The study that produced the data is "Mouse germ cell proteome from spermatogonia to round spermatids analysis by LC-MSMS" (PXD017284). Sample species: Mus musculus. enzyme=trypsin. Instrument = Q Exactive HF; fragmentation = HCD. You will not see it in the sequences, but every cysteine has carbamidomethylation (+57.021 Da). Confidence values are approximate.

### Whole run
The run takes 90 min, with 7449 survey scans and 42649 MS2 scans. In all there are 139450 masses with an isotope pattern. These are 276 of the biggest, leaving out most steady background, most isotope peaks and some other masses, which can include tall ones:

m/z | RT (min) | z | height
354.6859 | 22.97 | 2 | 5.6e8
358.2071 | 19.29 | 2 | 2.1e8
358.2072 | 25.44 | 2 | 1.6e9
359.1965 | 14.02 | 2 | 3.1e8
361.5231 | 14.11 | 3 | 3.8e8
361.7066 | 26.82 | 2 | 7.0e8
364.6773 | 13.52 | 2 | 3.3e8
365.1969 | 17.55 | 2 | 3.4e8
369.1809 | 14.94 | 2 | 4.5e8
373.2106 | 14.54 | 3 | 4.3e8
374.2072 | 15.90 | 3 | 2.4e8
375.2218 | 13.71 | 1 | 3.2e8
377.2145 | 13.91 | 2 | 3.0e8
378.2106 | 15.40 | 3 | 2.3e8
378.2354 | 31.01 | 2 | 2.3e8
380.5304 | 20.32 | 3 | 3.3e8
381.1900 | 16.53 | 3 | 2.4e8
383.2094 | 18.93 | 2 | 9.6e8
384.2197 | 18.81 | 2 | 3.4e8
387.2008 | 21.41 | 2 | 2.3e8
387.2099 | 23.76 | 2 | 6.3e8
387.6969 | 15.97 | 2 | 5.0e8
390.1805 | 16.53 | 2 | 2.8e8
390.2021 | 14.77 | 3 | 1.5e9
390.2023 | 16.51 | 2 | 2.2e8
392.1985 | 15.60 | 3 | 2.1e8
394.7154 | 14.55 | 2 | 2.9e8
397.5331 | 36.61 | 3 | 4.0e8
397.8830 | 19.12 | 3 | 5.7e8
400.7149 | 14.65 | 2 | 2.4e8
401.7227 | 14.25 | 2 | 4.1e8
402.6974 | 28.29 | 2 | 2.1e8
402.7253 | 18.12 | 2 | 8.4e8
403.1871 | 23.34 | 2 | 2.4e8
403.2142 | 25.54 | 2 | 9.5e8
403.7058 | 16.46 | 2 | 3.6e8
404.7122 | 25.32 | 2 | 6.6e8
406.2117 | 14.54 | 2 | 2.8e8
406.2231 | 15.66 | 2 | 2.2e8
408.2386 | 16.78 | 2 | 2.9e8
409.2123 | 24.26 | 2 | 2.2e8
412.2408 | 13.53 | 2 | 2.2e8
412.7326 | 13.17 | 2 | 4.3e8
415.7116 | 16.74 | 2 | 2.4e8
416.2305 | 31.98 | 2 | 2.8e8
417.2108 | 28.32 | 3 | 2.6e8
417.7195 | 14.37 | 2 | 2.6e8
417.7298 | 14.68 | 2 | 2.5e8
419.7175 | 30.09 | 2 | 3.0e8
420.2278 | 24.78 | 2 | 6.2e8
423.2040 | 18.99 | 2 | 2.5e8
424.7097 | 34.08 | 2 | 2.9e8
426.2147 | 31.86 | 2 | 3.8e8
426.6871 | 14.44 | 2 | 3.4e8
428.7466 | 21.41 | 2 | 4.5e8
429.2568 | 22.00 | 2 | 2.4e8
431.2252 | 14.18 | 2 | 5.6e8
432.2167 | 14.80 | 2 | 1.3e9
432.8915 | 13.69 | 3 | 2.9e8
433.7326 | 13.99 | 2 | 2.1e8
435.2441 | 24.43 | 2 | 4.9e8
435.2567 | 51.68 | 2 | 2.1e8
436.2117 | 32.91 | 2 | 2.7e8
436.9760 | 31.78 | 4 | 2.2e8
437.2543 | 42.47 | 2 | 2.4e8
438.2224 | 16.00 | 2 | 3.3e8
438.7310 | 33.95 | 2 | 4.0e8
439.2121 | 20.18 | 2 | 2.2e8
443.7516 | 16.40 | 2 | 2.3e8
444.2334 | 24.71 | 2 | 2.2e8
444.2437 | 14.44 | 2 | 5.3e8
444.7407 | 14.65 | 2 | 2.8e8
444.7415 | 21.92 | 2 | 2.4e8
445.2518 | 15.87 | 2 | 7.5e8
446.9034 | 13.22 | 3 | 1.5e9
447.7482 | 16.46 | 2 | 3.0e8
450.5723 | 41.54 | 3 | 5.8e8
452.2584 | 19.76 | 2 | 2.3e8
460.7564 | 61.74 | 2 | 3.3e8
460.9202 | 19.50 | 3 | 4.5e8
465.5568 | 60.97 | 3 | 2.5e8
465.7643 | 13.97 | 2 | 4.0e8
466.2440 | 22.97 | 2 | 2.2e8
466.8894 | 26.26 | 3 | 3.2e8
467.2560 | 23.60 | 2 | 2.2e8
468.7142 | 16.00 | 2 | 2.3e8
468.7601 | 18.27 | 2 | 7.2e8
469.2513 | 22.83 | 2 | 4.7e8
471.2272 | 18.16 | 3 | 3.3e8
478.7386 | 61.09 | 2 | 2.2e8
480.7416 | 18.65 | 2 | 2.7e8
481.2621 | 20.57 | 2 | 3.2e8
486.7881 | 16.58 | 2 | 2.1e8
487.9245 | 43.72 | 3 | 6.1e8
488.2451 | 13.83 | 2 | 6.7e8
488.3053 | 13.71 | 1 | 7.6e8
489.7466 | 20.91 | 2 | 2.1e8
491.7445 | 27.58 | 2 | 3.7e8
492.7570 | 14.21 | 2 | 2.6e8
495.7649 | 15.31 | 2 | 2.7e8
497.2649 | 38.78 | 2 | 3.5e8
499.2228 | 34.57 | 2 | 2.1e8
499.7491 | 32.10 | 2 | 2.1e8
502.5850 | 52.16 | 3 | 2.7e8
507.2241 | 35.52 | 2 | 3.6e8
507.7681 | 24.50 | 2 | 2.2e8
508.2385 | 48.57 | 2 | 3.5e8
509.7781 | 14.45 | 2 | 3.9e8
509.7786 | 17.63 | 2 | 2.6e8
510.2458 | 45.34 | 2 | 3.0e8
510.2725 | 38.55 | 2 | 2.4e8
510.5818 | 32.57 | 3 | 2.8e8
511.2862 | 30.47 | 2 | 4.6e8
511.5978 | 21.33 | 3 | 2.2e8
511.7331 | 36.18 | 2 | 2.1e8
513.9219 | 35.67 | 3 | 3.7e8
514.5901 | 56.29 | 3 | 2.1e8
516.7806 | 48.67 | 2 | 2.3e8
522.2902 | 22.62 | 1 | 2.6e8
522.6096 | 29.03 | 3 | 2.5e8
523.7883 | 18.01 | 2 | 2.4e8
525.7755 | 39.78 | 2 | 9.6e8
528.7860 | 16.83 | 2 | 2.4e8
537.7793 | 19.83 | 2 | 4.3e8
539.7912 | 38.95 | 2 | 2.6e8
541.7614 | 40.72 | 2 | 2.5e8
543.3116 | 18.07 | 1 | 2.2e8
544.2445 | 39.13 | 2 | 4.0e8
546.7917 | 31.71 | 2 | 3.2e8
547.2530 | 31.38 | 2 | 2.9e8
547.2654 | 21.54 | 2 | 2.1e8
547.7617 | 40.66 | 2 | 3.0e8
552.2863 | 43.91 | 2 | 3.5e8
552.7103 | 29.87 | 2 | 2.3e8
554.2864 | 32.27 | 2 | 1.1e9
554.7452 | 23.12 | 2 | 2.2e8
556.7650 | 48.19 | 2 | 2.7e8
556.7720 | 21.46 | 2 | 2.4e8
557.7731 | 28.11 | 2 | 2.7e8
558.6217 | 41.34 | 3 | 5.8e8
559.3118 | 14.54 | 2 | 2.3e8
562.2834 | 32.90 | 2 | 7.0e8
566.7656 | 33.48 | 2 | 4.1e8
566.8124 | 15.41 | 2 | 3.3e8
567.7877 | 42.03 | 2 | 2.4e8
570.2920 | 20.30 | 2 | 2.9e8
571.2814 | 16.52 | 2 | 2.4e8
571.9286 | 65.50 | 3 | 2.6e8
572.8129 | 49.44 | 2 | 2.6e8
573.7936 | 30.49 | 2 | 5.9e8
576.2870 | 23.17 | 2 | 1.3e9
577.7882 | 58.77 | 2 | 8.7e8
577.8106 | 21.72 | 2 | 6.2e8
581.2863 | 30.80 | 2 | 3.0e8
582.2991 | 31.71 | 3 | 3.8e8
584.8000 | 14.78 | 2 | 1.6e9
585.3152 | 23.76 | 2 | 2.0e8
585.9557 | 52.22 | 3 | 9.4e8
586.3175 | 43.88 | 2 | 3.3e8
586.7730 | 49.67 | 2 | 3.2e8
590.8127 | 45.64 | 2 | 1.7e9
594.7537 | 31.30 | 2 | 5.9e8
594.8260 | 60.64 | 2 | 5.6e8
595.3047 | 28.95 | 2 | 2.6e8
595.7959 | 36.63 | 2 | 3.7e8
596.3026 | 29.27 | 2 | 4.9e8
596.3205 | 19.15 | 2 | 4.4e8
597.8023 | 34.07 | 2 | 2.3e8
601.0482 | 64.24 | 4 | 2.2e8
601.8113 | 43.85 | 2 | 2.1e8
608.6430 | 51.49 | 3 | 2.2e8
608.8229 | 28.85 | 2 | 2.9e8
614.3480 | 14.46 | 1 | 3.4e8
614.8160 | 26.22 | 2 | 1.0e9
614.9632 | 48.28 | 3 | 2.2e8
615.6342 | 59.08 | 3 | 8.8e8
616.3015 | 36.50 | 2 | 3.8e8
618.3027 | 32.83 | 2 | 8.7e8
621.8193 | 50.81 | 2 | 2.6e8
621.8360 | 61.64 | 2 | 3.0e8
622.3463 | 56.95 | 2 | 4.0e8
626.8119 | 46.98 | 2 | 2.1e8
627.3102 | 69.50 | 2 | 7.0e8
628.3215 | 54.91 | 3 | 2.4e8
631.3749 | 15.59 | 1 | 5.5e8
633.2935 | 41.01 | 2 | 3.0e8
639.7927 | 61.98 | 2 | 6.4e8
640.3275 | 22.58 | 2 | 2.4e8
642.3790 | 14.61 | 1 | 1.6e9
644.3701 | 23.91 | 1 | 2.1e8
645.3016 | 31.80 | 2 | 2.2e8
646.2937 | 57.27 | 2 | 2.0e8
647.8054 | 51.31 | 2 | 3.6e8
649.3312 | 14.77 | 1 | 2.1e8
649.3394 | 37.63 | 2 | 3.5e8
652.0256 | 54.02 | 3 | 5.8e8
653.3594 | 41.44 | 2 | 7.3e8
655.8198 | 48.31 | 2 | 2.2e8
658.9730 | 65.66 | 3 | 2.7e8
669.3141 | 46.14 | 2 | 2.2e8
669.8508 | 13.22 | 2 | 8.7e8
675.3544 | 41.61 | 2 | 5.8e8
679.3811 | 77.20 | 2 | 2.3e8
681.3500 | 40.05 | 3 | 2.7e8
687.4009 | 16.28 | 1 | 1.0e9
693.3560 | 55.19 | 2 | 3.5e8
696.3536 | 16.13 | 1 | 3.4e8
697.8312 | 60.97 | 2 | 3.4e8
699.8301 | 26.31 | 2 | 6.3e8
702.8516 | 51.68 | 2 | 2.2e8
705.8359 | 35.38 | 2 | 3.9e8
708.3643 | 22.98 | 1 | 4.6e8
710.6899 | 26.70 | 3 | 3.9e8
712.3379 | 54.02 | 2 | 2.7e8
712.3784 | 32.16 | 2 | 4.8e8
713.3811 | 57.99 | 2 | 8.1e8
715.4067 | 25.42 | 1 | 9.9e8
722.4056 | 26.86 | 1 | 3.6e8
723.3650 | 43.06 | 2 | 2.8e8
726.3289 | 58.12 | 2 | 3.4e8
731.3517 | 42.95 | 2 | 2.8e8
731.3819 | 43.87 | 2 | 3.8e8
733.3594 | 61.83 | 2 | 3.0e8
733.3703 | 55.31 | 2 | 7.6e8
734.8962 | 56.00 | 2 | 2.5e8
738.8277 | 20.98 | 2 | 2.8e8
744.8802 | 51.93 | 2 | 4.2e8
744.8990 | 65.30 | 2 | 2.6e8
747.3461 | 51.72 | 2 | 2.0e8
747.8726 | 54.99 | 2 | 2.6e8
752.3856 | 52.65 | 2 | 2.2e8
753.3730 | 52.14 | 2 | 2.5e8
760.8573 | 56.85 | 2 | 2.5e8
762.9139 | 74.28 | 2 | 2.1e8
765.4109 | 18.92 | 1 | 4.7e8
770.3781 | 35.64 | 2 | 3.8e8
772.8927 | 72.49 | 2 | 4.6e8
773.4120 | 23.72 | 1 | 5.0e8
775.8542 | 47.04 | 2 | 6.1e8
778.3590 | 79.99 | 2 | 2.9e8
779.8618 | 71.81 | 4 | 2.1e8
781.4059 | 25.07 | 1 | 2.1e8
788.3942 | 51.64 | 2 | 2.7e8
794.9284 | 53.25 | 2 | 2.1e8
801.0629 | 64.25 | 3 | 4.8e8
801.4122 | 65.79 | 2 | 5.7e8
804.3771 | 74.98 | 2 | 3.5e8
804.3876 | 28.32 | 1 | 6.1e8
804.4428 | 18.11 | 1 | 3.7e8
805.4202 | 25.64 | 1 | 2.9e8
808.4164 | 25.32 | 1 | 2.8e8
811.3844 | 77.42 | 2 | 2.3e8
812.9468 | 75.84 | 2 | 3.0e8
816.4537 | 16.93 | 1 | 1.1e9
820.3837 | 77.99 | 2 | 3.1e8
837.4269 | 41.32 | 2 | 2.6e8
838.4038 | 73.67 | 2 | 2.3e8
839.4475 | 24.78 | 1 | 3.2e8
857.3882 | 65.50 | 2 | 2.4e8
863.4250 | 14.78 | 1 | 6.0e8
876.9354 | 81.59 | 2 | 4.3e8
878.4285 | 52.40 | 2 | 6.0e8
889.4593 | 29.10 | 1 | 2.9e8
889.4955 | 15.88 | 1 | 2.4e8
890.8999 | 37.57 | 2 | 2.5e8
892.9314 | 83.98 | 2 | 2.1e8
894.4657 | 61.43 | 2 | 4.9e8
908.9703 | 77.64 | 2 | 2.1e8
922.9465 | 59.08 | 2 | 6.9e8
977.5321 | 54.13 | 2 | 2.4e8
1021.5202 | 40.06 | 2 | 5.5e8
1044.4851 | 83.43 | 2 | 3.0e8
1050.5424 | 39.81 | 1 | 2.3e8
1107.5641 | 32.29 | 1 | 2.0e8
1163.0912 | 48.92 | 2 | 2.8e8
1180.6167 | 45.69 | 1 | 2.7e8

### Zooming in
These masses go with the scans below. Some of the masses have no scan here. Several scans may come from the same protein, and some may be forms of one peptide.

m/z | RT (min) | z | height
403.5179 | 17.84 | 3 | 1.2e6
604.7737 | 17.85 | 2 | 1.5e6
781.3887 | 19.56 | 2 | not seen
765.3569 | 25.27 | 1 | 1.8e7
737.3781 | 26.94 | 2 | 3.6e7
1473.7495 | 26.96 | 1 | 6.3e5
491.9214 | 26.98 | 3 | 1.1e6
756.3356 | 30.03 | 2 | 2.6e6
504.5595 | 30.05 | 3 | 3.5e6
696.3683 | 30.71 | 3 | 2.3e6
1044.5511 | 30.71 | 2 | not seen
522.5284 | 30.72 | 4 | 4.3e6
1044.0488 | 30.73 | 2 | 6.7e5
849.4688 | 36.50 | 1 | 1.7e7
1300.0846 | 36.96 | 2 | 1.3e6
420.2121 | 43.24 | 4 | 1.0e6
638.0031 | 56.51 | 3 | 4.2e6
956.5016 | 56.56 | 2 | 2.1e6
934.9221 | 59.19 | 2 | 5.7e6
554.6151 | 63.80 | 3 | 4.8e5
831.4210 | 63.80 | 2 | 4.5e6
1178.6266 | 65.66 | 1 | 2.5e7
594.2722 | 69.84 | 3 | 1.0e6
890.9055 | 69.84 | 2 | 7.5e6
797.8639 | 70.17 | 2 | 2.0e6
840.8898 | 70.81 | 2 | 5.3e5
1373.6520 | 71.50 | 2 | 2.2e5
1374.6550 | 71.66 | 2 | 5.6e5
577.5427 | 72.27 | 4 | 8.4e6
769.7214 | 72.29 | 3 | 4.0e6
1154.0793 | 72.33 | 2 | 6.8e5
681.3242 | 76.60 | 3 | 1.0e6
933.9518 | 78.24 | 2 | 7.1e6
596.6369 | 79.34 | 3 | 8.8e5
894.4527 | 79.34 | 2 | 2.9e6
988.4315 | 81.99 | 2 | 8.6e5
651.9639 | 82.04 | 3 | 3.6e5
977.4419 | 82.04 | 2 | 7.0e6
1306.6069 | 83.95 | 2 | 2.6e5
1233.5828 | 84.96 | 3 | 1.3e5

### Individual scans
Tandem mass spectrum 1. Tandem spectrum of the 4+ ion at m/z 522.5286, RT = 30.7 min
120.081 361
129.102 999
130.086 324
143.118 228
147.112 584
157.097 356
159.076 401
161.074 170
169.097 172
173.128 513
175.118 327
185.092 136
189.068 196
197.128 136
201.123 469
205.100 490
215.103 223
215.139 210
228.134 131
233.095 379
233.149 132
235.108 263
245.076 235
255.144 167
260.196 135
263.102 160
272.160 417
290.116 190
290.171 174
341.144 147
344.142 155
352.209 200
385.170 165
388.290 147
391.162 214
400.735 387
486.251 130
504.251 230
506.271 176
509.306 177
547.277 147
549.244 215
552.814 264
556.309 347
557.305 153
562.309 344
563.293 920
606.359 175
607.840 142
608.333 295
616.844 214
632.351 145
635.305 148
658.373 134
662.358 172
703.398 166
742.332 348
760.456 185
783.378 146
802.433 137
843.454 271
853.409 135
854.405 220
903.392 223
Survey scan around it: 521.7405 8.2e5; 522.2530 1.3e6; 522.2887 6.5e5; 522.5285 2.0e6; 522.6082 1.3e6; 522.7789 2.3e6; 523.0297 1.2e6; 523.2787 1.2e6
Fragment assignments: {"y_1 +K": 147.11, "y_3 +LK": 388.29, "y_6 +KED": 760.46, "y_10(2+)": 552.81, "y_11(2+) +Q": 616.84, "y_16(2+)": 802.43, "b_2 +VP": 197.13, "b_9": 742.33, "y_1-H2O": 129.10, "y_1-NH3": 130.09, "y_11-H2O(2+)": 607.84, "y_11-NH3(2+)": 608.33}
Peptide: VPSAESGGGLQSSAVKEDLKK
Probability: 99%

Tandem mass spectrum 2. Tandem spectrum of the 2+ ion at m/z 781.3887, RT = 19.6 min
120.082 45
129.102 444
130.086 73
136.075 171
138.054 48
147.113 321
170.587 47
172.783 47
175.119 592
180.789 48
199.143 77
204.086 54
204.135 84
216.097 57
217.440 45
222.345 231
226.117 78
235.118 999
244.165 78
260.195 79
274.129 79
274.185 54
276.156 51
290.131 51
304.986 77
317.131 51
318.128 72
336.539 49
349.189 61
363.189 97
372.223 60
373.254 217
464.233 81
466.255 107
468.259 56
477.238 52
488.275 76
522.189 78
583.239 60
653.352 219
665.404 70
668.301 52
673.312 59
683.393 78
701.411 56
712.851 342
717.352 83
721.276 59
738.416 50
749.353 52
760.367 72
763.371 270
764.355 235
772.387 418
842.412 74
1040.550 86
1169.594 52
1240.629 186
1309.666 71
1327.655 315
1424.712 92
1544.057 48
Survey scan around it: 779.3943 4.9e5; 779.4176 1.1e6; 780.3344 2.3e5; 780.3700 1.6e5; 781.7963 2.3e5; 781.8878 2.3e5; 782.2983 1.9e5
Fragment assignments: {"y_1 +R": 175.12, "y_2 +V": 274.19, "y_3 +V": 373.25, "y_4 +D": 488.28, "y_6 +HI": 738.42, "y_9 +QSS": 1040.55, "y_10 +E": 1169.59, "y_11 +A": 1240.63, "y_12 +S": 1327.66, "y_13 +P": 1424.71, "y_13(2+)": 712.85, "b_2 +HP": 235.12, "y_12-H2O": 1309.67, "prec-H2O(2+)": 772.39, "internal VV": 199.14, "internal QS": 216.10}
Peptide: HPSAEQSSHIDVVR
Probability: 99%

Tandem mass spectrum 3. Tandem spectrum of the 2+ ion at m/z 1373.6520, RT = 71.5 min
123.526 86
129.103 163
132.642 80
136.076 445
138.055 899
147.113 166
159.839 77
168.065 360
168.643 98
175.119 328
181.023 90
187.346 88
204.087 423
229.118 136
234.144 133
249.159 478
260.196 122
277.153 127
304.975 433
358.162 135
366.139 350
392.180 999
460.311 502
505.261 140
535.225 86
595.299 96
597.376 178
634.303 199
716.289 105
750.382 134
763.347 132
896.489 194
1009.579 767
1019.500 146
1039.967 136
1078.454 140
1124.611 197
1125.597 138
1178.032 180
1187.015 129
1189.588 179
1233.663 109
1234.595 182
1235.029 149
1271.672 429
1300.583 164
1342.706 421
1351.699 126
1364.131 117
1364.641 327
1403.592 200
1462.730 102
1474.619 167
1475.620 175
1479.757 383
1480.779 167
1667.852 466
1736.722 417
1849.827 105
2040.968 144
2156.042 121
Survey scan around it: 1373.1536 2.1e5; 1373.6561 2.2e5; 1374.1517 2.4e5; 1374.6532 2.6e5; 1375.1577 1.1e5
Fragment assignments: {"y_1 +K": 147.11, "y_2 +I": 260.20, "y_4 +SI": 460.31, "y_5 +H": 597.38, "y_8 +GQN": 896.49, "y_9 +L": 1009.58, "y_10 +D": 1124.61, "y_11 +F": 1271.67, "y_12 +A": 1342.71, "y_13 +H": 1479.76, "y_15 +ST": 1667.85, "b_2 +YL": 277.15, "b_3 +D": 392.18, "b_4 +L": 505.26, "b_5 +E": 634.30, "b_6 +E": 763.35, "b_9 +EAD": 1078.45, "b_12 +STH": 1403.59, "b_13 +A": 1474.62, "b_15 +FD": 1736.72, "b_16 +L": 1849.83, "b_21(2+)": 1187.02, "y_1-H2O": 129.10, "y_13-NH3": 1462.73, "b_22-NH3(2+)": 1235.03, "a_2": 249.16, "prec-H2O(2+)": 1364.13, "prec-NH3(2+)": 1364.64, "internal LD": 229.12, "internal DLE": 358.16, "imm Y": 136.08, "b_13 M+1": 1475.62}
Peptide: YLDLEEEADSTHAFDLGQNHSIIK selected as M+1
Probability: 99%

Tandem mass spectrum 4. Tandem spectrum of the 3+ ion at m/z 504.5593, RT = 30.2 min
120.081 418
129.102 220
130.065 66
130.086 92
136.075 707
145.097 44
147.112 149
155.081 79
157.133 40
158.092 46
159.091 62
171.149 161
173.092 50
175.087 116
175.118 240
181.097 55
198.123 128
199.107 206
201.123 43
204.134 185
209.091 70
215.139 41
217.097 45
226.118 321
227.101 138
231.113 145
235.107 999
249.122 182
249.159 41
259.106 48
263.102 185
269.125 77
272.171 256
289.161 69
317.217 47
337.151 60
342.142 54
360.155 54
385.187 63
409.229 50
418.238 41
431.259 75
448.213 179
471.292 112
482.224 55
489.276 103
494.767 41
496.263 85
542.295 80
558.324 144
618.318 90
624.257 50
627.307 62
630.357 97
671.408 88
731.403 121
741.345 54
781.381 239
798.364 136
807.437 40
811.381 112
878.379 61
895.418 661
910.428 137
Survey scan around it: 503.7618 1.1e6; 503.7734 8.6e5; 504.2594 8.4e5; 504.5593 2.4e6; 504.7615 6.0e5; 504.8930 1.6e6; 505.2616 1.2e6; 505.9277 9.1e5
Fragment assignments: {"y_1 +R": 175.12, "y_2 +P": 272.17, "y_3 +H": 409.23, "y_4 +S": 496.26, "y_5 +M": 627.31, "y_6 +N": 741.35, "y_7 +G": 798.36, "y_8 +P": 895.42, "y_8(2+)": 448.21, "b_2 +DF": 263.10, "y_1-NH3": 158.09, "a_2": 235.11, "internal PGN": 269.13, "internal PGNMSH": 624.26, "imm F": 120.08}
Peptide: DFEPQPGNMSHPR
Probability: 99%

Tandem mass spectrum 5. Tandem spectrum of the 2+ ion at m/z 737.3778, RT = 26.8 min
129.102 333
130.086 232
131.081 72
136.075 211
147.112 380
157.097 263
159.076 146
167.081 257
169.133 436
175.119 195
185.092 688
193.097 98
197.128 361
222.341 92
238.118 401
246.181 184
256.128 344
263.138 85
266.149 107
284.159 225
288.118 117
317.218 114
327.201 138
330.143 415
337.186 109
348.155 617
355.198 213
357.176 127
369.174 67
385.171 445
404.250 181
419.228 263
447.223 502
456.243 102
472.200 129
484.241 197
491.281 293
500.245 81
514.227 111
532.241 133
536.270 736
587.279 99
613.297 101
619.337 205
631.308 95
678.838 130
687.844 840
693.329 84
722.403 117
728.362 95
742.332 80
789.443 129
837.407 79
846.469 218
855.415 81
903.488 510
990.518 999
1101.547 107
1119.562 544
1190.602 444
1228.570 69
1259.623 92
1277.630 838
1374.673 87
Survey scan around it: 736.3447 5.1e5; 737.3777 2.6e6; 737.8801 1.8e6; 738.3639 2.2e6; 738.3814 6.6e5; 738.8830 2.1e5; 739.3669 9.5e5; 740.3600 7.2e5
Relative to scan 1, the neutral mass is about 613.34 Da lighter. Recurring here: that scan's b_2, b_9 and y_1.
Fragment assignments: {"y_1 +K": 147.11, "y_2 +V": 246.18, "y_3 +A": 317.22, "y_4 +S": 404.25, "y_5 +S": 491.28, "y_6 +Q": 619.34, "y_8 +GL": 789.44, "y_9 +G": 846.47, "y_10 +G": 903.49, "y_11 +S": 990.52, "y_12 +E": 1119.56, "y_13 +A": 1190.60, "y_14 +S": 1277.63, "y_15 +P": 1374.67, "y_15(2+)": 687.84, "b_2 +VP": 197.13, "b_3 +S": 284.16, "b_4 +A": 355.20, "b_5 +E": 484.24, "b_9": 742.33, "b_10 +L": 855.42, "b_14": 1228.57, "y_1-H2O": 129.10, "y_1-NH3": 130.09, "y_12-H2O": 1101.55, "y_14-H2O": 1259.62, "y_15-H2O(2+)": 678.84, "b_3-H2O": 266.15, "b_4-H2O": 337.19, "b_10-H2O": 837.41, "a_2": 169.13, "a_4": 327.20, "a_5": 456.24, "prec-H2O(2+)": 728.36, "internal SA-CO": 131.08, "internal PS-CO": 157.10, "internal SA": 159.08, "internal PS-H2O": 167.08, "internal PS": 185.09, "internal PSA-H2O": 238.12, "internal PSA": 256.13, "internal SAE": 288.12, "internal PSAE": 385.17, "internal PSAES": 472.20}
Peptide: VPSAESGGGLQSSAVK
Probability: 99%

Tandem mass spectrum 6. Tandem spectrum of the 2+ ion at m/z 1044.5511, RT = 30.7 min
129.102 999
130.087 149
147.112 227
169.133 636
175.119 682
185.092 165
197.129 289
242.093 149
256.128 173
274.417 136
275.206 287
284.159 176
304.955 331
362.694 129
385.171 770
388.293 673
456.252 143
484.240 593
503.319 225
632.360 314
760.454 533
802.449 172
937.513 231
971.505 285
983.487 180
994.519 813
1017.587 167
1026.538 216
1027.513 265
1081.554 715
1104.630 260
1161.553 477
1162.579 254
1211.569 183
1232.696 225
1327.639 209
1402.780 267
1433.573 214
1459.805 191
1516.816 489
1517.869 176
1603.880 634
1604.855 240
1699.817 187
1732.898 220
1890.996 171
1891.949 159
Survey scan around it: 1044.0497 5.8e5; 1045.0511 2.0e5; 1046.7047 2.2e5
Fragment assignments: {"y_1 +K": 147.11, "y_2 +K": 275.21, "y_3 +L": 388.29, "y_4 +D": 503.32, "y_5 +E": 632.36, "y_6 +K": 760.45, "y_9 +SAV": 1017.59, "y_10 +S": 1104.63, "y_11 +Q": 1232.70, "y_13 +GL": 1402.78, "y_14 +G": 1459.81, "y_15 +G": 1516.82, "y_16 +S": 1603.88, "y_16(2+)": 802.45, "y_17 +E": 1732.90, "y_19 +SA": 1891.00, "y_20(2+) +P": 994.52, "b_2 +VP": 197.13, "b_3 +S": 284.16, "b_5 +AE": 484.24, "b_11": 983.49, "b_15": 1327.64, "b_18 +KED": 1699.82, "y_1-H2O": 129.10, "y_1-NH3": 130.09, "b_14-NH3": 1211.57, "a_2": 169.13, "internal PS": 185.09, "internal PSA": 256.13, "internal PSAE": 385.17}
Peptide: VPSAESGGGLQSSAVKEDLKK selected as M+1
Probability: 99%

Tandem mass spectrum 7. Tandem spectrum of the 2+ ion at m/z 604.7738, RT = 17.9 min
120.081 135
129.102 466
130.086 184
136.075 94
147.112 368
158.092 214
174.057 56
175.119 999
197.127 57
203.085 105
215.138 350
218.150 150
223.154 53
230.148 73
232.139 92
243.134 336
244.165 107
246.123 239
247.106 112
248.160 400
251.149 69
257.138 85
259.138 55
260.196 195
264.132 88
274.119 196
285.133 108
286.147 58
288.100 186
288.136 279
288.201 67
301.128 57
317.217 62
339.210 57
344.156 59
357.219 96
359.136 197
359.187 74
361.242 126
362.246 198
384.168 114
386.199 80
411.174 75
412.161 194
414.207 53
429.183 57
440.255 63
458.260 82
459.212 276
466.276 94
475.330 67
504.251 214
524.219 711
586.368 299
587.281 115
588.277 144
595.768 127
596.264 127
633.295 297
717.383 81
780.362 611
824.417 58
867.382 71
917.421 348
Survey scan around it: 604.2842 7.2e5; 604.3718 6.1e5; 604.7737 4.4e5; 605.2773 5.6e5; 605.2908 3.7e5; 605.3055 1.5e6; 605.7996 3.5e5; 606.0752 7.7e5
Fragment assignments: {"y_1 +R": 175.12, "y_4 +SNQ": 504.25, "y_5 +E": 633.30, "y_6 +F": 780.36, "y_7 +H": 917.42, "y_7(2+)": 459.21, "b_3 +QYH": 429.18, "y_1-NH3": 158.09, "y_2-NH3": 286.15, "b_2-H2O": 274.12, "b_3-H2O": 411.17, "b_3-NH3": 412.16, "a_2": 264.13, "prec-H2O(2+)": 595.77, "prec-NH3(2+)": 596.26, "imm F": 120.08, "imm Y": 136.08}
Peptide: QYHFESNQR
Probability: 99%

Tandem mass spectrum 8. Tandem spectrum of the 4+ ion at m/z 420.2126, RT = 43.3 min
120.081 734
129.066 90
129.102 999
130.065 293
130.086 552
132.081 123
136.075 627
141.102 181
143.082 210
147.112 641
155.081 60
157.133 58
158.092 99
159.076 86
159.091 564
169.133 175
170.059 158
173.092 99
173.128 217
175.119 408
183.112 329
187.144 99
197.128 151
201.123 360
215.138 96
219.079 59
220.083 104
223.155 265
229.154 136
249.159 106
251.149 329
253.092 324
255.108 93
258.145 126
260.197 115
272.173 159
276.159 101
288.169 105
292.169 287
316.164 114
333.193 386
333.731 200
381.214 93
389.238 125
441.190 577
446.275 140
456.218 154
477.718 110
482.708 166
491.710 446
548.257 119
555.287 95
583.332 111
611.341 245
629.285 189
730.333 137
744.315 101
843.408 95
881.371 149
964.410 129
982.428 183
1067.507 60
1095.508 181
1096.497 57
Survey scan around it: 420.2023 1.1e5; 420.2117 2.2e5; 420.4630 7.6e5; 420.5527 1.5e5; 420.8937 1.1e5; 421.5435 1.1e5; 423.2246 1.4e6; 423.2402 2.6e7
Fragment assignments: {"y_1 +K": 147.11, "y_2 +W": 333.19, "y_3 +I": 446.28, "y_4 +H": 583.33, "y_4(2+)": 292.17, "b_2 +HD": 253.09, "b_7": 881.37, "b_7(2+)": 441.19, "b_8 +T": 982.43, "b_8(2+)": 491.71, "b_9 +I": 1095.51, "b_9(2+)": 548.26, "y_1-H2O": 129.10, "y_1-NH3": 130.09, "y_2-NH3": 316.16, "b_8-H2O": 964.41, "b_8-H2O(2+)": 482.71, "a_9": 1067.51, "imm W": 159.09}
Peptide: HDIRDEDTIHIWK
Probability: 99%

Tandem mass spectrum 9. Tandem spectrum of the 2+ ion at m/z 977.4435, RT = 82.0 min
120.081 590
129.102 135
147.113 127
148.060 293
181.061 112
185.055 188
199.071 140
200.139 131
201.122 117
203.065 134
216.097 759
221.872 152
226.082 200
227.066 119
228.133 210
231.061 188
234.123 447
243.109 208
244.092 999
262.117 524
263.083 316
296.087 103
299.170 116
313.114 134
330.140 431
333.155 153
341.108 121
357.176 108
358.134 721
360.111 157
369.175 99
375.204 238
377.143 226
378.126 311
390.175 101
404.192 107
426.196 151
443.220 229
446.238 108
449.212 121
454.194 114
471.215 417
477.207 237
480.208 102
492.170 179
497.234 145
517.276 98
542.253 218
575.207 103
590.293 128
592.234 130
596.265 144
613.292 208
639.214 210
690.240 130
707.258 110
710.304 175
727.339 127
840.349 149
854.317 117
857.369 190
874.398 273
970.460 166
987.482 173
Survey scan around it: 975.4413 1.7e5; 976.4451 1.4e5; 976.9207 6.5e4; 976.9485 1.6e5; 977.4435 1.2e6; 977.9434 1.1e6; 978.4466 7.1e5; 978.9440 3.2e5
Fragment assignments: {"y_1 +E": 148.06, "y_2 +D": 263.08, "y_5 +NFD": 639.21, "y_7 +SQ": 854.32, "b_2 +NE": 244.09, "b_3 +N": 358.13, "b_4 +L": 471.22, "b_5 +A": 542.25, "b_6 +A": 613.29, "b_7 +N": 727.34, "b_8 +F": 874.40, "b_9 +L": 987.48, "b_2-H2O": 226.08, "b_2-NH3": 227.07, "b_3-NH3": 341.11, "b_4-NH3": 454.19, "b_6-NH3": 596.27, "b_7-NH3": 710.30, "b_8-NH3": 857.37, "b_9-NH3": 970.46, "a_2": 216.10, "a_3": 330.14, "a_4": 443.22, "internal NL-CO": 200.14, "internal LS": 201.12, "internal DD-CO": 203.07, "internal NL": 228.13, "internal DD": 231.06, "internal NF-CO": 234.12, "internal QN": 243.11, "internal NF": 262.12, "internal NLA": 299.17, "internal ANF": 333.16, "internal ENL": 357.18, "internal NFD": 377.14, "internal FDD": 378.13, "internal QNF": 390.18, "internal AANF": 404.19, "internal ANFL": 446.24, "internal SQNF": 477.21, "internal NFDD": 492.17, "imm F": 120.08}
Peptide: NENLAANFLLSQNFDDE
Probability: 99%

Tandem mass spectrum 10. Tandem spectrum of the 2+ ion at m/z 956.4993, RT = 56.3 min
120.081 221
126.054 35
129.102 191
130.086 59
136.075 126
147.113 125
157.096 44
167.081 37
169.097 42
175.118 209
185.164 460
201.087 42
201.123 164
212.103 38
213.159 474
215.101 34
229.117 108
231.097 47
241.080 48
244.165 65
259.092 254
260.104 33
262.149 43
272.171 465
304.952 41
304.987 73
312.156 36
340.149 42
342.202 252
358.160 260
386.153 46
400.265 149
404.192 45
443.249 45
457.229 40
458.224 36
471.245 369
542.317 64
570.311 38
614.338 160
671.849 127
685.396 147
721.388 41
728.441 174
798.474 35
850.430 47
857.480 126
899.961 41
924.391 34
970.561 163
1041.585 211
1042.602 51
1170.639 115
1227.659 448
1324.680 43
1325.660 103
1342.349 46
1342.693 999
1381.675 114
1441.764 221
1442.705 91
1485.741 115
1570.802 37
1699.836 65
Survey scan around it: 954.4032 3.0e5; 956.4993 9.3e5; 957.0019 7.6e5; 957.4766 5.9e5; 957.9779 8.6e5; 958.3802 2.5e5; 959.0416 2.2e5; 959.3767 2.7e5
Fragment assignments: {"y_1 +R": 175.12, "y_2 +P": 272.17, "y_3 +K": 400.27, "y_6 +SQL": 728.44, "y_7 +E": 857.48, "y_8 +L": 970.56, "y_9 +A": 1041.59, "y_10 +E": 1170.64, "y_11 +G": 1227.66, "y_11(2+)": 614.34, "y_12 +N[Deamidated]": 1342.69, "y_12(2+)": 671.85, "y_13 +V": 1441.76, "y_13(2+)": 721.39, "y_14 +E": 1570.80, "y_15 +E": 1699.84, "y_15(2+)": 850.43, "y_16(2+) +V": 899.96, "b_2 +LV": 213.16, "b_3 +E": 342.20, "b_4 +E": 471.25, "b_5 +V": 570.31, "y_12-H2O": 1324.68, "y_12-NH3": 1325.66, "a_2": 185.16, "a_4": 443.25, "a_5": 542.32, "internal EA": 201.09, "internal VE-CO": 201.12, "internal VN[Deamidated]": 215.10, "internal VE": 229.12, "internal EE-CO": 231.10, "internal EE-H2O": 241.08, "internal EE": 259.09, "internal VEE-H2O": 340.15, "internal VEE": 358.16, "internal VEEV": 457.23, "internal LESQ": 458.22}
Peptide: LVEEVN[Deamidated]GEALESQLKPR
Probability: 99%

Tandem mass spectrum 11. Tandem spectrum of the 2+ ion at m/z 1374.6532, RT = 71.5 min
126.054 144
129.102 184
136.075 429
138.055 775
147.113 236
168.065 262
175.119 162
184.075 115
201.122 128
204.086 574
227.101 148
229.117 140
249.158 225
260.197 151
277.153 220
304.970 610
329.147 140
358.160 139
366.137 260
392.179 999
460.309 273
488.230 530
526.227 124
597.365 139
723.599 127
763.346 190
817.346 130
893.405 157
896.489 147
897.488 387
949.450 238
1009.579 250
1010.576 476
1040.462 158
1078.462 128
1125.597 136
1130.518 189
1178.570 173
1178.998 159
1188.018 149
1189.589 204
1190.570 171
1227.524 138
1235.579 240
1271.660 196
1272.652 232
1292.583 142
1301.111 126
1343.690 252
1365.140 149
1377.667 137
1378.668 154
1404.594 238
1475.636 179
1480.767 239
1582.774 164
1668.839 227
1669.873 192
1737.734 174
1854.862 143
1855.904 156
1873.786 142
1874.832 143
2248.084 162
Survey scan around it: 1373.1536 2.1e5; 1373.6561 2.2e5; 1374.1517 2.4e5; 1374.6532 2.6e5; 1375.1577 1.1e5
Fragment assignments: {"y_1 +K": 147.11, "y_2 +I": 260.20, "y_4 +SI": 460.31, "y_5 +H": 597.37, "y_8 +GQN[Deamidated]": 897.49, "y_9 +L": 1010.58, "y_10 +D": 1125.60, "y_11 +F": 1272.65, "y_12 +A": 1343.69, "y_13 +H": 1480.77, "y_15 +ST": 1668.84, "y_17 +AD": 1854.86, "y_22(2+)": 1235.58, "b_2 +YL": 277.15, "b_3 +D": 392.18, "b_6 +LEE": 763.35, "b_9 +EAD": 1078.46, "y_1-H2O": 129.10, "b_21-NH3(2+)": 1179.00, "a_2": 249.16, "prec-NH3(2+)": 1365.14, "internal DLE": 358.16, "imm Y": 136.08}
Peptide: YLDLEEEADSTHAFDLGQN[Deamidated]HSIIK selected as M+2
Probability: 75%
Other candidates: YLDLEEEADSTHAFDLGQ[Deamidated]NHSIIK selected as M+2 [15%]

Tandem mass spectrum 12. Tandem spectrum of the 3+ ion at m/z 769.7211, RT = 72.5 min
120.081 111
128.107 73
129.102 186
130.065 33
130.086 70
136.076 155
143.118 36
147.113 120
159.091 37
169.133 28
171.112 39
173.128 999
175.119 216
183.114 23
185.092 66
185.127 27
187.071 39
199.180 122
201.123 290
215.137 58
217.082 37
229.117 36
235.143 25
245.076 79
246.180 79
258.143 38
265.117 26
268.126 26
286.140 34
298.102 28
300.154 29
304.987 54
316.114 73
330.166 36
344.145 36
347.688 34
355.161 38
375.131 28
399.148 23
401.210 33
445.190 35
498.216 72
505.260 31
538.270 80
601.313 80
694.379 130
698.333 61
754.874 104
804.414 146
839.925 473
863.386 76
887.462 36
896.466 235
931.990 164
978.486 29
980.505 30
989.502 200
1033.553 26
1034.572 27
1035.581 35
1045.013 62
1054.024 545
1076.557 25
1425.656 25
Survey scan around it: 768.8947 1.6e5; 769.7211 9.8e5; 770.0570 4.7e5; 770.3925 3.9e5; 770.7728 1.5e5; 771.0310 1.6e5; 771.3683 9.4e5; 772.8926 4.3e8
Fragment assignments: {"y_1 +R": 175.12, "y_3 +PE": 401.21, "y_4 +H": 538.27, "y_5 +R": 694.38, "y_5(2+)": 347.69, "y_12(2+)": 698.33, "y_13(2+) +L": 754.87, "y_14(2+) +V": 804.41, "y_15(2+) +A": 839.93, "y_16(2+) +I": 896.47, "y_17(2+) +A": 931.99, "y_18(2+) +D": 989.50, "y_19(2+) +E": 1054.02, "b_2 +TV": 201.12, "b_3 +E": 330.17, "b_4 +D": 445.19, "y_16-H2O(2+)": 887.46, "y_18-H2O(2+)": 980.51, "y_19-H2O(2+)": 1045.01, "b_2-H2O": 183.11, "b_5-H2O": 498.22, "a_2": 173.13, "internal AV-CO": 143.12, "internal AV": 171.11, "internal AI": 185.13, "internal DA": 187.07, "internal ED-CO": 217.08, "internal VE": 229.12, "internal ED": 245.08, "internal SVA": 258.14, "internal EDA-H2O": 298.10, "internal DAI": 300.15, "internal EDA": 316.11, "internal VED": 344.15}
Peptide: TVEDAIAVLSVAEEADRHPER
Probability: 99%

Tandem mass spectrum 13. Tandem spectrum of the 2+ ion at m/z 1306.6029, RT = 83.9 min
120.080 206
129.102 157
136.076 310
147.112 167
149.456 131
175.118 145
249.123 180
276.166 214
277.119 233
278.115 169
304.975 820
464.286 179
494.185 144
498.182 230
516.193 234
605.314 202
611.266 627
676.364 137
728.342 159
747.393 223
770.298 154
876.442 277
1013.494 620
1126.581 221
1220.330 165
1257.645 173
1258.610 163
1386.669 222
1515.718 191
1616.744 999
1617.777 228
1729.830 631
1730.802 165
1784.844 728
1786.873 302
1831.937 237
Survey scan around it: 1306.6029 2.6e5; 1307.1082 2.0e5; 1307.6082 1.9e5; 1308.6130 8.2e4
Fragment assignments: {"y_1 +R": 175.12, "y_2 +T": 276.17, "y_5 +SLE": 605.31, "y_6 +A": 676.36, "y_7 +A": 747.39, "y_8 +E": 876.44, "y_9 +H": 1013.49, "y_10 +L": 1126.58, "y_11 +M": 1257.65, "y_12 +E": 1386.67, "y_13 +E": 1515.72, "y_14 +T": 1616.74, "y_15 +I": 1729.83, "b_2 +EF": 277.12, "b_6": 770.30, "a_2": 249.12, "internal YN": 278.12, "internal YNTD": 494.19, "imm F": 120.08, "imm Y": 136.08}
Peptide: EFYNTDIITEEMLHEAASLETR
Probability: 99%

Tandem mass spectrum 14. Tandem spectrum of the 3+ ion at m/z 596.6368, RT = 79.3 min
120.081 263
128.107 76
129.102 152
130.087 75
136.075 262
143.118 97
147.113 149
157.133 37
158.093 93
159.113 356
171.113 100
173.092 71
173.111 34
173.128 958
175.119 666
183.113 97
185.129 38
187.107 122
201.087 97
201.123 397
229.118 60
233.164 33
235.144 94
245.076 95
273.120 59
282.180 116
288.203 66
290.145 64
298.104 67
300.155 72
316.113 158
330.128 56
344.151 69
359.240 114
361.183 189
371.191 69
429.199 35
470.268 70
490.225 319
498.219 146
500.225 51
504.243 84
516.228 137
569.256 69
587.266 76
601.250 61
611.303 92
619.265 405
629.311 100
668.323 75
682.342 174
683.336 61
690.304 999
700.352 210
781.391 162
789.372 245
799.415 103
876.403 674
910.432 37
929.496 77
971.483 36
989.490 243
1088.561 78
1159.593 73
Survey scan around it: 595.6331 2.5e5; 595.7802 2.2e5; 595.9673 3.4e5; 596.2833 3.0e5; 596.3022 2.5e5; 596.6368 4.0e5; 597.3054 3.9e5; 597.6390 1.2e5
Fragment assignments: {"y_1 +R": 175.12, "y_2 +D": 290.15, "y_3 +A": 361.18, "y_4 +E": 490.23, "y_5 +E": 619.27, "y_6 +A": 690.30, "y_7 +V": 789.37, "y_8 +S": 876.40, "y_9 +L": 989.49, "y_10 +V": 1088.56, "y_11 +A": 1159.59, "b_2 +TV": 201.12, "b_5 +EDA": 516.23, "b_6 +I": 629.31, "b_7 +A": 700.35, "b_8 +V": 799.42, "y_1-NH3": 158.09, "y_2-NH3": 273.12, "y_9-H2O": 971.48, "b_2-H2O": 183.11, "b_5-H2O": 498.22, "b_6-H2O": 611.30, "b_7-H2O": 682.34, "a_2": 173.13, "internal AV-CO": 143.12, "internal AI-CO": 157.13, "internal SV-CO": 159.11, "internal AV": 171.11, "internal AE-CO": 173.09, "internal AI": 185.13, "internal SV": 187.11, "internal AE": 201.09, "internal VE": 229.12, "internal ED": 245.08, "internal EDA-H2O": 298.10, "internal DAI": 300.16, "internal EDA": 316.11, "internal AEE": 330.13, "internal DAIA": 371.19, "internal EDAI": 429.20}
Peptide: TVEDAIAVLSVAEEADR
Probability: 99%

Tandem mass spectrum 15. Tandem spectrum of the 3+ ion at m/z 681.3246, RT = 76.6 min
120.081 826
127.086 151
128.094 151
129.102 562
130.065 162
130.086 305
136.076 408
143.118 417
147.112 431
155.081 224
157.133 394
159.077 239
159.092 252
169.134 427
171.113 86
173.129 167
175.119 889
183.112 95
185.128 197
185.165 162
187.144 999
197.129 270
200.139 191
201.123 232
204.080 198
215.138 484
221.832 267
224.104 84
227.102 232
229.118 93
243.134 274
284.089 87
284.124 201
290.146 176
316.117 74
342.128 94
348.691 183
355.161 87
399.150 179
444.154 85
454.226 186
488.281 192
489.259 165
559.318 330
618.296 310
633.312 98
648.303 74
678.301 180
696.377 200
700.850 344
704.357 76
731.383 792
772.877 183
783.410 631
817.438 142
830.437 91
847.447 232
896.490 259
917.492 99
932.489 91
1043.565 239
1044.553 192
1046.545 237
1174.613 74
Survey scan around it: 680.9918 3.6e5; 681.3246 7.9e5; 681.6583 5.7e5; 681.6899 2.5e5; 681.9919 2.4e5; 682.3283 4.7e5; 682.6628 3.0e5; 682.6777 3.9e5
Fragment assignments: {"y_1 +R": 175.12, "y_4 +LAE": 488.28, "y_5 +A": 559.32, "y_6 +H": 696.38, "y_6(2+)": 348.69, "y_7 +S": 783.41, "y_8 +L": 896.49, "y_9 +F": 1043.57, "y_10 +M": 1174.61, "y_12(2+) +PE": 700.85, "y_14(2+) +GS": 772.88, "y_18(3+)": 648.30, "b_2 +VP": 197.13, "a_2": 169.13, "internal PGE": 284.12, "internal PGEN[Deamidated]": 399.15, "internal PEMFL": 618.30, "imm F": 120.08}
Peptide: VPGEN[Deamidated]GSPEMFLSHALAER
Probability: 90%

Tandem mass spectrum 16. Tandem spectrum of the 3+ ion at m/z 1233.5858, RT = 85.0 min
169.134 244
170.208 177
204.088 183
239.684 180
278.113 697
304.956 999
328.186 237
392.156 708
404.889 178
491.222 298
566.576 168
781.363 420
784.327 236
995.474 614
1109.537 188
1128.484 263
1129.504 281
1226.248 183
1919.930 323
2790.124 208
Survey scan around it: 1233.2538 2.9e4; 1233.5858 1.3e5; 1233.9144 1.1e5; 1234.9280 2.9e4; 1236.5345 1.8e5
Fragment assignments: {"y_7": 781.36, "y_9 +DV": 995.47, "b_2 +NY": 278.11, "b_3 +N": 392.16, "b_4 +V": 491.22, "internal IDV": 328.19}
Peptide: NYNVPYEPDSVVMAEAPVGVETDLIDVGFTDDVK selected as M+1
Probability: 60%
Other candidates: another sequence or form [40%]

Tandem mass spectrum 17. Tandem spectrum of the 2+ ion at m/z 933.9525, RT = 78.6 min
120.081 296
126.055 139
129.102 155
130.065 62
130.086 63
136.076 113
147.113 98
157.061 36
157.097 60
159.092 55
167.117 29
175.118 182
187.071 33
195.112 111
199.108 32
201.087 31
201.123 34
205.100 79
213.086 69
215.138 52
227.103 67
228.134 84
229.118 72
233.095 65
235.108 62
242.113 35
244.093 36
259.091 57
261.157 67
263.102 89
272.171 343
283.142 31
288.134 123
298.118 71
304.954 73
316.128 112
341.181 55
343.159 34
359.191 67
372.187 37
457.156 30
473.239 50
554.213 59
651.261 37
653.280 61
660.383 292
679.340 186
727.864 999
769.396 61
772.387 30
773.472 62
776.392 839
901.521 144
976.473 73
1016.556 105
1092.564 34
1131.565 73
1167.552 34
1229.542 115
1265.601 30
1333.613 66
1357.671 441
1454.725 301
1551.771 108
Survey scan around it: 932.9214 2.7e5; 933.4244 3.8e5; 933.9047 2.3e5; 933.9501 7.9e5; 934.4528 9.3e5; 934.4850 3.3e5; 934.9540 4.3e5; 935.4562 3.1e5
Fragment assignments: {"y_1 +R": 175.12, "y_6": 660.38, "y_7 +L": 773.47, "y_8 +Q": 901.52, "y_9 +D": 1016.56, "y_10 +D": 1131.57, "y_12 +PE": 1357.67, "y_12(2+)": 679.34, "y_13 +P": 1454.73, "y_13(2+)": 727.86, "y_14 +P": 1551.77, "y_14(2+)": 776.39, "b_2 +EW": 316.13, "b_2-H2O": 298.12, "a_2": 288.13, "internal PP-CO": 167.12, "internal PP": 195.11, "internal PE-CO": 199.11, "internal PE": 227.10, "internal DQ": 244.09, "internal PEDD": 457.16, "internal PPPEDD": 651.26, "imm F": 120.08, "imm W": 159.09}
Peptide: EWPPPEDDQLPFGALR
Probability: 99%

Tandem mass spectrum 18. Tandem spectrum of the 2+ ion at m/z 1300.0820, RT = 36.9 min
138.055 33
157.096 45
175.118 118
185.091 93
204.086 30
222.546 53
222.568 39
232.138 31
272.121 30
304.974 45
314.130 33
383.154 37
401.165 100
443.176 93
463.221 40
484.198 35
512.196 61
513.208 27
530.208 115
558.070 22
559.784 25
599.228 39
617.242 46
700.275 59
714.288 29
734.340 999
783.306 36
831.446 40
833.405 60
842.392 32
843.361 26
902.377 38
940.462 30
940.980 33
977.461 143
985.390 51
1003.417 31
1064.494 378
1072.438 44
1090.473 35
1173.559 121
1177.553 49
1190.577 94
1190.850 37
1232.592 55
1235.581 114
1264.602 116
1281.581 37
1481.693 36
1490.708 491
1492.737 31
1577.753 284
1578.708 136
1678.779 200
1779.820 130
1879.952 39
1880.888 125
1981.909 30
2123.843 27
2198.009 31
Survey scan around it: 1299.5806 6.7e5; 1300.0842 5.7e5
Fragment assignments: {"y_1 +R": 175.12, "y_2 +G": 232.14, "y_5 +GSS": 463.22, "y_8 +PSS": 734.34, "y_9 +V": 833.41, "y_11 +GS": 977.46, "y_12 +S": 1064.49, "y_14 +SI": 1264.60, "y_16 +PE": 1490.71, "y_17 +S": 1577.75, "y_18 +T": 1678.78, "y_19 +T": 1779.82, "y_20 +T": 1880.89, "y_21 +T": 1981.91, "y_23 +ES": 2198.01, "b_2 +SP": 185.09, "b_3 +S": 272.12, "b_4 +E": 401.17, "b_5 +E": 530.21, "b_6 +S": 617.24, "b_4-H2O": 383.15, "b_5-H2O": 512.20, "b_6-H2O": 599.23, "b_7-H2O": 700.28, "b_9-H2O": 902.38, "b_10-H2O": 1003.42, "b_11-H2O": 1090.47, "a_2": 157.10, "internal PSEE": 443.18}
Peptide: SPSEESTTTTSPESISGSVPSSGSSGR selected as M+1
Probability: 99%

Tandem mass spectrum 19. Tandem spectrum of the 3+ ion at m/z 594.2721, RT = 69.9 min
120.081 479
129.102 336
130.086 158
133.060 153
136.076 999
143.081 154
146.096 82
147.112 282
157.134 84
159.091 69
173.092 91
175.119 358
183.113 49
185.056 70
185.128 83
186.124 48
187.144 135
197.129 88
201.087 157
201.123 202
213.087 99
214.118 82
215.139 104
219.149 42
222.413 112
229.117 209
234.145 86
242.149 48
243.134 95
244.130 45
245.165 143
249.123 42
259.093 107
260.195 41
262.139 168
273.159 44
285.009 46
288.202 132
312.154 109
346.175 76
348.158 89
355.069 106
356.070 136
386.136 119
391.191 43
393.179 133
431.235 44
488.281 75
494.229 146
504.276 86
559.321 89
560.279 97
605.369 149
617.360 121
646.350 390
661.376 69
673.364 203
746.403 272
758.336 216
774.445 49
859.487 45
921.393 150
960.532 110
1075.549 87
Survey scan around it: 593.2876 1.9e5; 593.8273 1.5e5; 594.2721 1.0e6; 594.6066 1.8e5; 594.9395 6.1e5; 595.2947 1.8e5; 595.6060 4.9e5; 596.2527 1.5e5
Fragment assignments: {"y_1 +K": 147.11, "y_2 +D": 262.14, "y_3 +M": 393.18, "y_4 +T": 494.23, "y_6 +YT": 758.34, "y_7 +Y": 921.39, "b_2 +AA": 143.08, "y_1-H2O": 129.10, "y_1-NH3": 130.09, "a_3": 244.13, "imm F": 120.08, "imm Y": 136.08}
Peptide: AAEEFVNVYYTTMDK
Probability: 99%
Apparently also in the isolation window: IDTIEIITDR, 2+, precursor 594.83. Ions: y_1 175.12, b_2 229.12, y_3 391.19, y_4 504.28, y_5 617.36, y_6 746.40, y_7 859.49, y_8 960.53

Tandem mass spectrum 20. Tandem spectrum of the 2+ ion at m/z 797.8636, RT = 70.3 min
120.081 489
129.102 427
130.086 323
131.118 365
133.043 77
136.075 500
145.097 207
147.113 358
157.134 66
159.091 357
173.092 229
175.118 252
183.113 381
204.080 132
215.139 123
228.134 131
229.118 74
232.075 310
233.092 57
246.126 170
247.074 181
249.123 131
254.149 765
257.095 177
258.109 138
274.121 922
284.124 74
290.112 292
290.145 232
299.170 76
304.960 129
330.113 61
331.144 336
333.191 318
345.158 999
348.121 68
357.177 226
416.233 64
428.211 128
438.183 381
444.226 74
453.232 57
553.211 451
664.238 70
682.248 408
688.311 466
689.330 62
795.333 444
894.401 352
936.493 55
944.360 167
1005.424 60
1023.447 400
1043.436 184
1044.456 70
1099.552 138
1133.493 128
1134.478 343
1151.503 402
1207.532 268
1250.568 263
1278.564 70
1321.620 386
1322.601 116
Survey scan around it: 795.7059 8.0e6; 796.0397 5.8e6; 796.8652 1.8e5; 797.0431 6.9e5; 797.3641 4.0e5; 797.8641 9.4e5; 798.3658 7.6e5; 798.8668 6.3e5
Fragment assignments: {"y_1 +K": 147.11, "y_3 +CM": 438.18, "y_4 +D": 553.21, "y_5 +E": 682.25, "y_6 +I": 795.33, "y_7 +V": 894.40, "y_8 +E": 1023.45, "y_9 +Q": 1151.50, "y_10 +V": 1250.57, "y_11 +A": 1321.62, "b_2 +IC": 274.12, "b_3 +A": 345.16, "b_4 +V": 444.23, "y_1-H2O": 129.10, "y_1-NH3": 130.09, "y_5-H2O": 664.24, "y_9-H2O": 1133.49, "y_9-NH3": 1134.48, "a_2": 246.13, "a_4": 416.23, "internal CA-CO": 204.08, "internal VQ": 228.13, "internal EV": 229.12, "internal CA": 232.08, "internal QE": 258.11, "internal AVQ": 299.17, "internal CAV": 331.14, "internal VQE": 357.18, "internal AVQE": 428.21, "imm C(cam)": 133.04}
Peptide: ICAVQEVIEDCMK
Probability: 99%

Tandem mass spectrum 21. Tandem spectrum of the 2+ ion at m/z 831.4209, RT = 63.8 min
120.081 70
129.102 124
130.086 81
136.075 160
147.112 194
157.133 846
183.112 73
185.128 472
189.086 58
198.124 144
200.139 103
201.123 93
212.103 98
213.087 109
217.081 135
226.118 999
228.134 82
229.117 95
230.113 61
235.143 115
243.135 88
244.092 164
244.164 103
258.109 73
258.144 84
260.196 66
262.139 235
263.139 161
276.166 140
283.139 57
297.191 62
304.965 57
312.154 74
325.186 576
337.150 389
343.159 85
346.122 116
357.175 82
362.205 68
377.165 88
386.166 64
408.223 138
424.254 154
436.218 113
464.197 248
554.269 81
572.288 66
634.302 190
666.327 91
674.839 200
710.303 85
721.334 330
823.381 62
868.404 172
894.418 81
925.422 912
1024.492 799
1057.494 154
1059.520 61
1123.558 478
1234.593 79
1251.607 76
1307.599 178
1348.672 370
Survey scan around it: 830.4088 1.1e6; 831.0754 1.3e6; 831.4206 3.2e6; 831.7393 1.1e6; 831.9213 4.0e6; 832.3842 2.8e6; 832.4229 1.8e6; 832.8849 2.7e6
Fragment assignments: {"y_1 +K": 147.11, "y_2 +D": 262.14, "y_3 +D": 377.17, "y_4 +S": 464.20, "y_6 +GL": 634.30, "y_7 +S": 721.33, "y_8 +F": 868.40, "y_9 +G": 925.42, "y_10 +V": 1024.49, "y_11 +V": 1123.56, "y_12 +Q": 1251.61, "y_13 +P": 1348.67, "y_13(2+)": 674.84, "b_2 +AI": 185.13, "y_1-H2O": 129.10, "y_1-NH3": 130.09, "y_12-NH3": 1234.59, "y_13-NH3(2+)": 666.33, "a_2": 157.13, "internal LS-H2O": 183.11, "internal PQ-CO": 198.12, "internal QV-CO": 200.14, "internal LS": 201.12, "internal PQ": 226.12, "internal QV": 228.13, "internal IE": 243.14, "internal SGL": 258.14, "internal PQV": 325.19, "internal PQVV": 424.25, "imm F": 120.08}
Peptide: AIEPQVVGFSGLSDDK
Probability: 99%

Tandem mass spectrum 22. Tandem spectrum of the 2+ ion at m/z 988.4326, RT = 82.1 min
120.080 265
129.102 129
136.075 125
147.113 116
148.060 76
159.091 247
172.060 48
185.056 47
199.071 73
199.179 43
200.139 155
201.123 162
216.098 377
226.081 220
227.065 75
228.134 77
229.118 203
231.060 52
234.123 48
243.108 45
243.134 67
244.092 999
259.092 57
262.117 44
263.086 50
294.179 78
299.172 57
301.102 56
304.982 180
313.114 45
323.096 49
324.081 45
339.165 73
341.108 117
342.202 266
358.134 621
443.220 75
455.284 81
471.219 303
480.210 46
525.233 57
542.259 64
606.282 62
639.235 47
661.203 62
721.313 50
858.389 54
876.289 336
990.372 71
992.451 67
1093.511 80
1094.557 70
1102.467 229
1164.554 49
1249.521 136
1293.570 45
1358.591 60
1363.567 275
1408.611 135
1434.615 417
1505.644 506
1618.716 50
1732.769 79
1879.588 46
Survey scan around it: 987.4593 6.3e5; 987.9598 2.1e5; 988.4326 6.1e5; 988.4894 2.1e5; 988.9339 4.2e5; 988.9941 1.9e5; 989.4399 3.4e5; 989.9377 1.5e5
Relative to scan 9, the neutral mass is about 21.98 Da heavier. Shared peaks include scan 9's b_2, b_3, b_4, b_5, y_1 and y_2. Moved by the same mass: that scan's y_5 to 661.20, y_7 to 876.29.
Fragment assignments: {"y_1 +E": 148.06, "y_2 +D": 263.09, "y_5 +NFD[Cation:Na]": 661.20, "y_7 +SQ": 876.29, "y_9 +LL": 1102.47, "y_10 +F": 1249.52, "y_11 +N": 1363.57, "y_12 +A": 1434.62, "y_13 +A": 1505.64, "y_14 +L": 1618.72, "y_15 +N": 1732.77, "b_2 +NE": 244.09, "b_3 +N": 358.13, "b_4 +L": 471.22, "b_5 +A": 542.26, "b_2-H2O": 226.08, "b_2-NH3": 227.07, "b_3-NH3": 341.11, "b_5-NH3": 525.23, "a_2": 216.10, "a_4": 443.22, "internal NL-CO": 200.14, "internal LS": 201.12, "internal NL": 228.13, "internal NF-CO": 234.12, "internal QN": 243.11, "internal NF": 262.12, "internal NLA": 299.17, "imm F": 120.08}
Peptide: NENLAANFLLSQNFDDE and a sodium ion in place of a proton (+21.982 Da), position not fixed by the fragments
Probability: 90%

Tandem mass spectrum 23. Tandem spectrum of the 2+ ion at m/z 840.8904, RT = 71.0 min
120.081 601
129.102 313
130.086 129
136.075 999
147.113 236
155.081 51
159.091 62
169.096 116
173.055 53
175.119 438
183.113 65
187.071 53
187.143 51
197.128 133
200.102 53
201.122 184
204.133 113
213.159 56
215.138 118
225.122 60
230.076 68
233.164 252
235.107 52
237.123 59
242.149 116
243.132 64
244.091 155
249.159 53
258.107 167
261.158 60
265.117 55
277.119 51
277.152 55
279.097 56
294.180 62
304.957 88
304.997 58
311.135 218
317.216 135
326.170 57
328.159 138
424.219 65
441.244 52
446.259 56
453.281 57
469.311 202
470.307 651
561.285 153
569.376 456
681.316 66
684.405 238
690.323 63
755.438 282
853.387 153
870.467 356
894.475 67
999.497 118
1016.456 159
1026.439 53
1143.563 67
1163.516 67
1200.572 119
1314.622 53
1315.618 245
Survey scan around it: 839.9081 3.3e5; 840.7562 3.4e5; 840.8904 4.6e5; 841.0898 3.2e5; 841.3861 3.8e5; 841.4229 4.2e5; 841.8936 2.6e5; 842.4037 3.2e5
Fragment assignments: {"y_1 +K": 147.11, "y_2 +G": 204.13, "y_3 +L": 317.22, "y_4 +E": 446.26, "y_5 +N[Deamidated]": 561.29, "y_6 +E": 690.32, "y_7 +Y": 853.39, "y_8 +Y": 1016.46, "y_9 +F": 1163.52, "b_2 +FL": 261.16, "y_1-H2O": 129.10, "y_1-NH3": 130.09, "a_2": 233.16, "imm F": 120.08, "imm Y": 136.08}
Peptide: FLQEFYYEN[Deamidated]ELGK
Probability: 99%

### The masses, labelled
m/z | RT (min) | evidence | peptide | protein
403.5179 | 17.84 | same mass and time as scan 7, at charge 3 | QYHFESNQR | Pex3
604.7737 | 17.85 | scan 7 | QYHFESNQR | Pex3
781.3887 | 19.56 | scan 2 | HPSAEQSSHIDVVR | Virma
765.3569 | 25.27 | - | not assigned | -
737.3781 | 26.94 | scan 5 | VPSAESGGGLQSSAVK | Chchd6
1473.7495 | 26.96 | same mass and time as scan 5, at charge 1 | VPSAESGGGLQSSAVK | Chchd6
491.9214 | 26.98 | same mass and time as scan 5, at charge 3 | VPSAESGGGLQSSAVK | Chchd6
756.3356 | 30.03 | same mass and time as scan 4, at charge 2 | DFEPQPGNMSHPR | Usp7
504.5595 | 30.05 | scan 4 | DFEPQPGNMSHPR | Usp7
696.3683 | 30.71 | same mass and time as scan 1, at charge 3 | VPSAESGGGLQSSAVKEDLKK | Chchd6
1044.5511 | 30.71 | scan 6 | VPSAESGGGLQSSAVKEDLKK selected as M+1 | Chchd6
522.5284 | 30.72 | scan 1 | VPSAESGGGLQSSAVKEDLKK | Chchd6
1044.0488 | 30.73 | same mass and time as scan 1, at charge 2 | VPSAESGGGLQSSAVKEDLKK | Chchd6
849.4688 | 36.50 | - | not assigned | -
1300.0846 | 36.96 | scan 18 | SPSEESTTTTSPESISGSVPSSGSSGR selected as M+1 | Rad23a
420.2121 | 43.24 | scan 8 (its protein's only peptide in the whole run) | HDIRDEDTIHIWK | Plxnb2 (rests on one peptide)
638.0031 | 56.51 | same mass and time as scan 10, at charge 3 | LVEEVN[Deamidated]GEALESQLKPR | Exd2
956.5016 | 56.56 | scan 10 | LVEEVN[Deamidated]GEALESQLKPR | Exd2
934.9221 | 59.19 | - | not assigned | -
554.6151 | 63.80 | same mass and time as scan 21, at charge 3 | AIEPQVVGFSGLSDDK | Bag5
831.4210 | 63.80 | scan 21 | AIEPQVVGFSGLSDDK | Bag5
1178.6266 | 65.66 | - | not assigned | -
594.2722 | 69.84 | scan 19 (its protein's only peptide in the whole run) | AAEEFVNVYYTTMDK | Nxt1 (rests on one peptide)
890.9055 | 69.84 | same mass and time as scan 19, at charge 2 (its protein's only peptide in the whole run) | AAEEFVNVYYTTMDK | Nxt1 (rests on one peptide)
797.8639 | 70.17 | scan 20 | ICAVQEVIEDCMK | Bag5
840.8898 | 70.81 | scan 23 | FLQEFYYEN[Deamidated]ELGK | Mcm7
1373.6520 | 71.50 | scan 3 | YLDLEEEADSTHAFDLGQNHSIIK selected as M+1 | Bag5
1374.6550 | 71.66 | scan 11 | YLDLEEEADSTHAFDLGQN[Deamidated]HSIIK selected as M+2 (uncertain) | Bag5
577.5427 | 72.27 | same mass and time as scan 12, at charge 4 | TVEDAIAVLSVAEEADRHPER | Ccdc124
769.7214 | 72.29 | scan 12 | TVEDAIAVLSVAEEADRHPER | Ccdc124
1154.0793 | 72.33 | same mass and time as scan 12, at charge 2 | TVEDAIAVLSVAEEADRHPER | Ccdc124
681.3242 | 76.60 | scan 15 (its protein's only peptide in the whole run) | VPGEN[Deamidated]GSPEMFLSHALAER | Zhx3 (rests on one peptide)
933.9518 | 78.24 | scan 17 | EWPPPEDDQLPFGALR | Exd2
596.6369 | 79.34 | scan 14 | TVEDAIAVLSVAEEADR | Ccdc124
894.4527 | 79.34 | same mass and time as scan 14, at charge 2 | TVEDAIAVLSVAEEADR | Ccdc124
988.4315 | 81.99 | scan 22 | NENLAANFLLSQNFDDE plus a sodium ion in place of a proton (+21.982 Da), site not determined | Rad23a
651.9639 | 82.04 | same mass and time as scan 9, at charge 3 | NENLAANFLLSQNFDDE | Rad23a
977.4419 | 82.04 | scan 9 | NENLAANFLLSQNFDDE | Rad23a
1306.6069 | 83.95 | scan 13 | EFYNTDIITEEMLHEAASLETR | Exd2
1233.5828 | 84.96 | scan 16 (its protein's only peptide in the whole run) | NYNVPYEPDSVVMAEAPVGVETDLIDVGFTDDVK selected as M+1 (uncertain) | Ist1, if the peptide is right (rests on one peptide)

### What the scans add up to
- Scans 1, 5 and 6: 2 peptides of MICOS complex subunit Mic25 (Chchd6, Q91VN4). These scans cover residues 107-127 of its 273 residues.
- Scans 3, 11, 20 and 21: 3 peptides of BAG family molecular chaperone regulator 5 (Bag5, Q8CI32). These scans cover residues 22-37, 156-168 and 255-278 of its 447 residues.
- Scans 9, 18 and 22: 2 peptides of UV excision repair protein RAD23 homolog A (Rad23a, P54726). These scans cover residues 123-149 and 347-363 of its 363 residues.
- Scans 10, 13 and 17: 3 peptides of Exonuclease 3'-5' domain-containing protein 2 (Exd2, Q8VEG4). These scans cover residues 78-93, 329-345 and 558-579 of its 650 residues.
- Scans 12 and 14: 2 peptides of Coiled-coil domain-containing protein 124 (Ccdc124, Q9D8X2). These scans cover residues 141-161 of its 217 residues.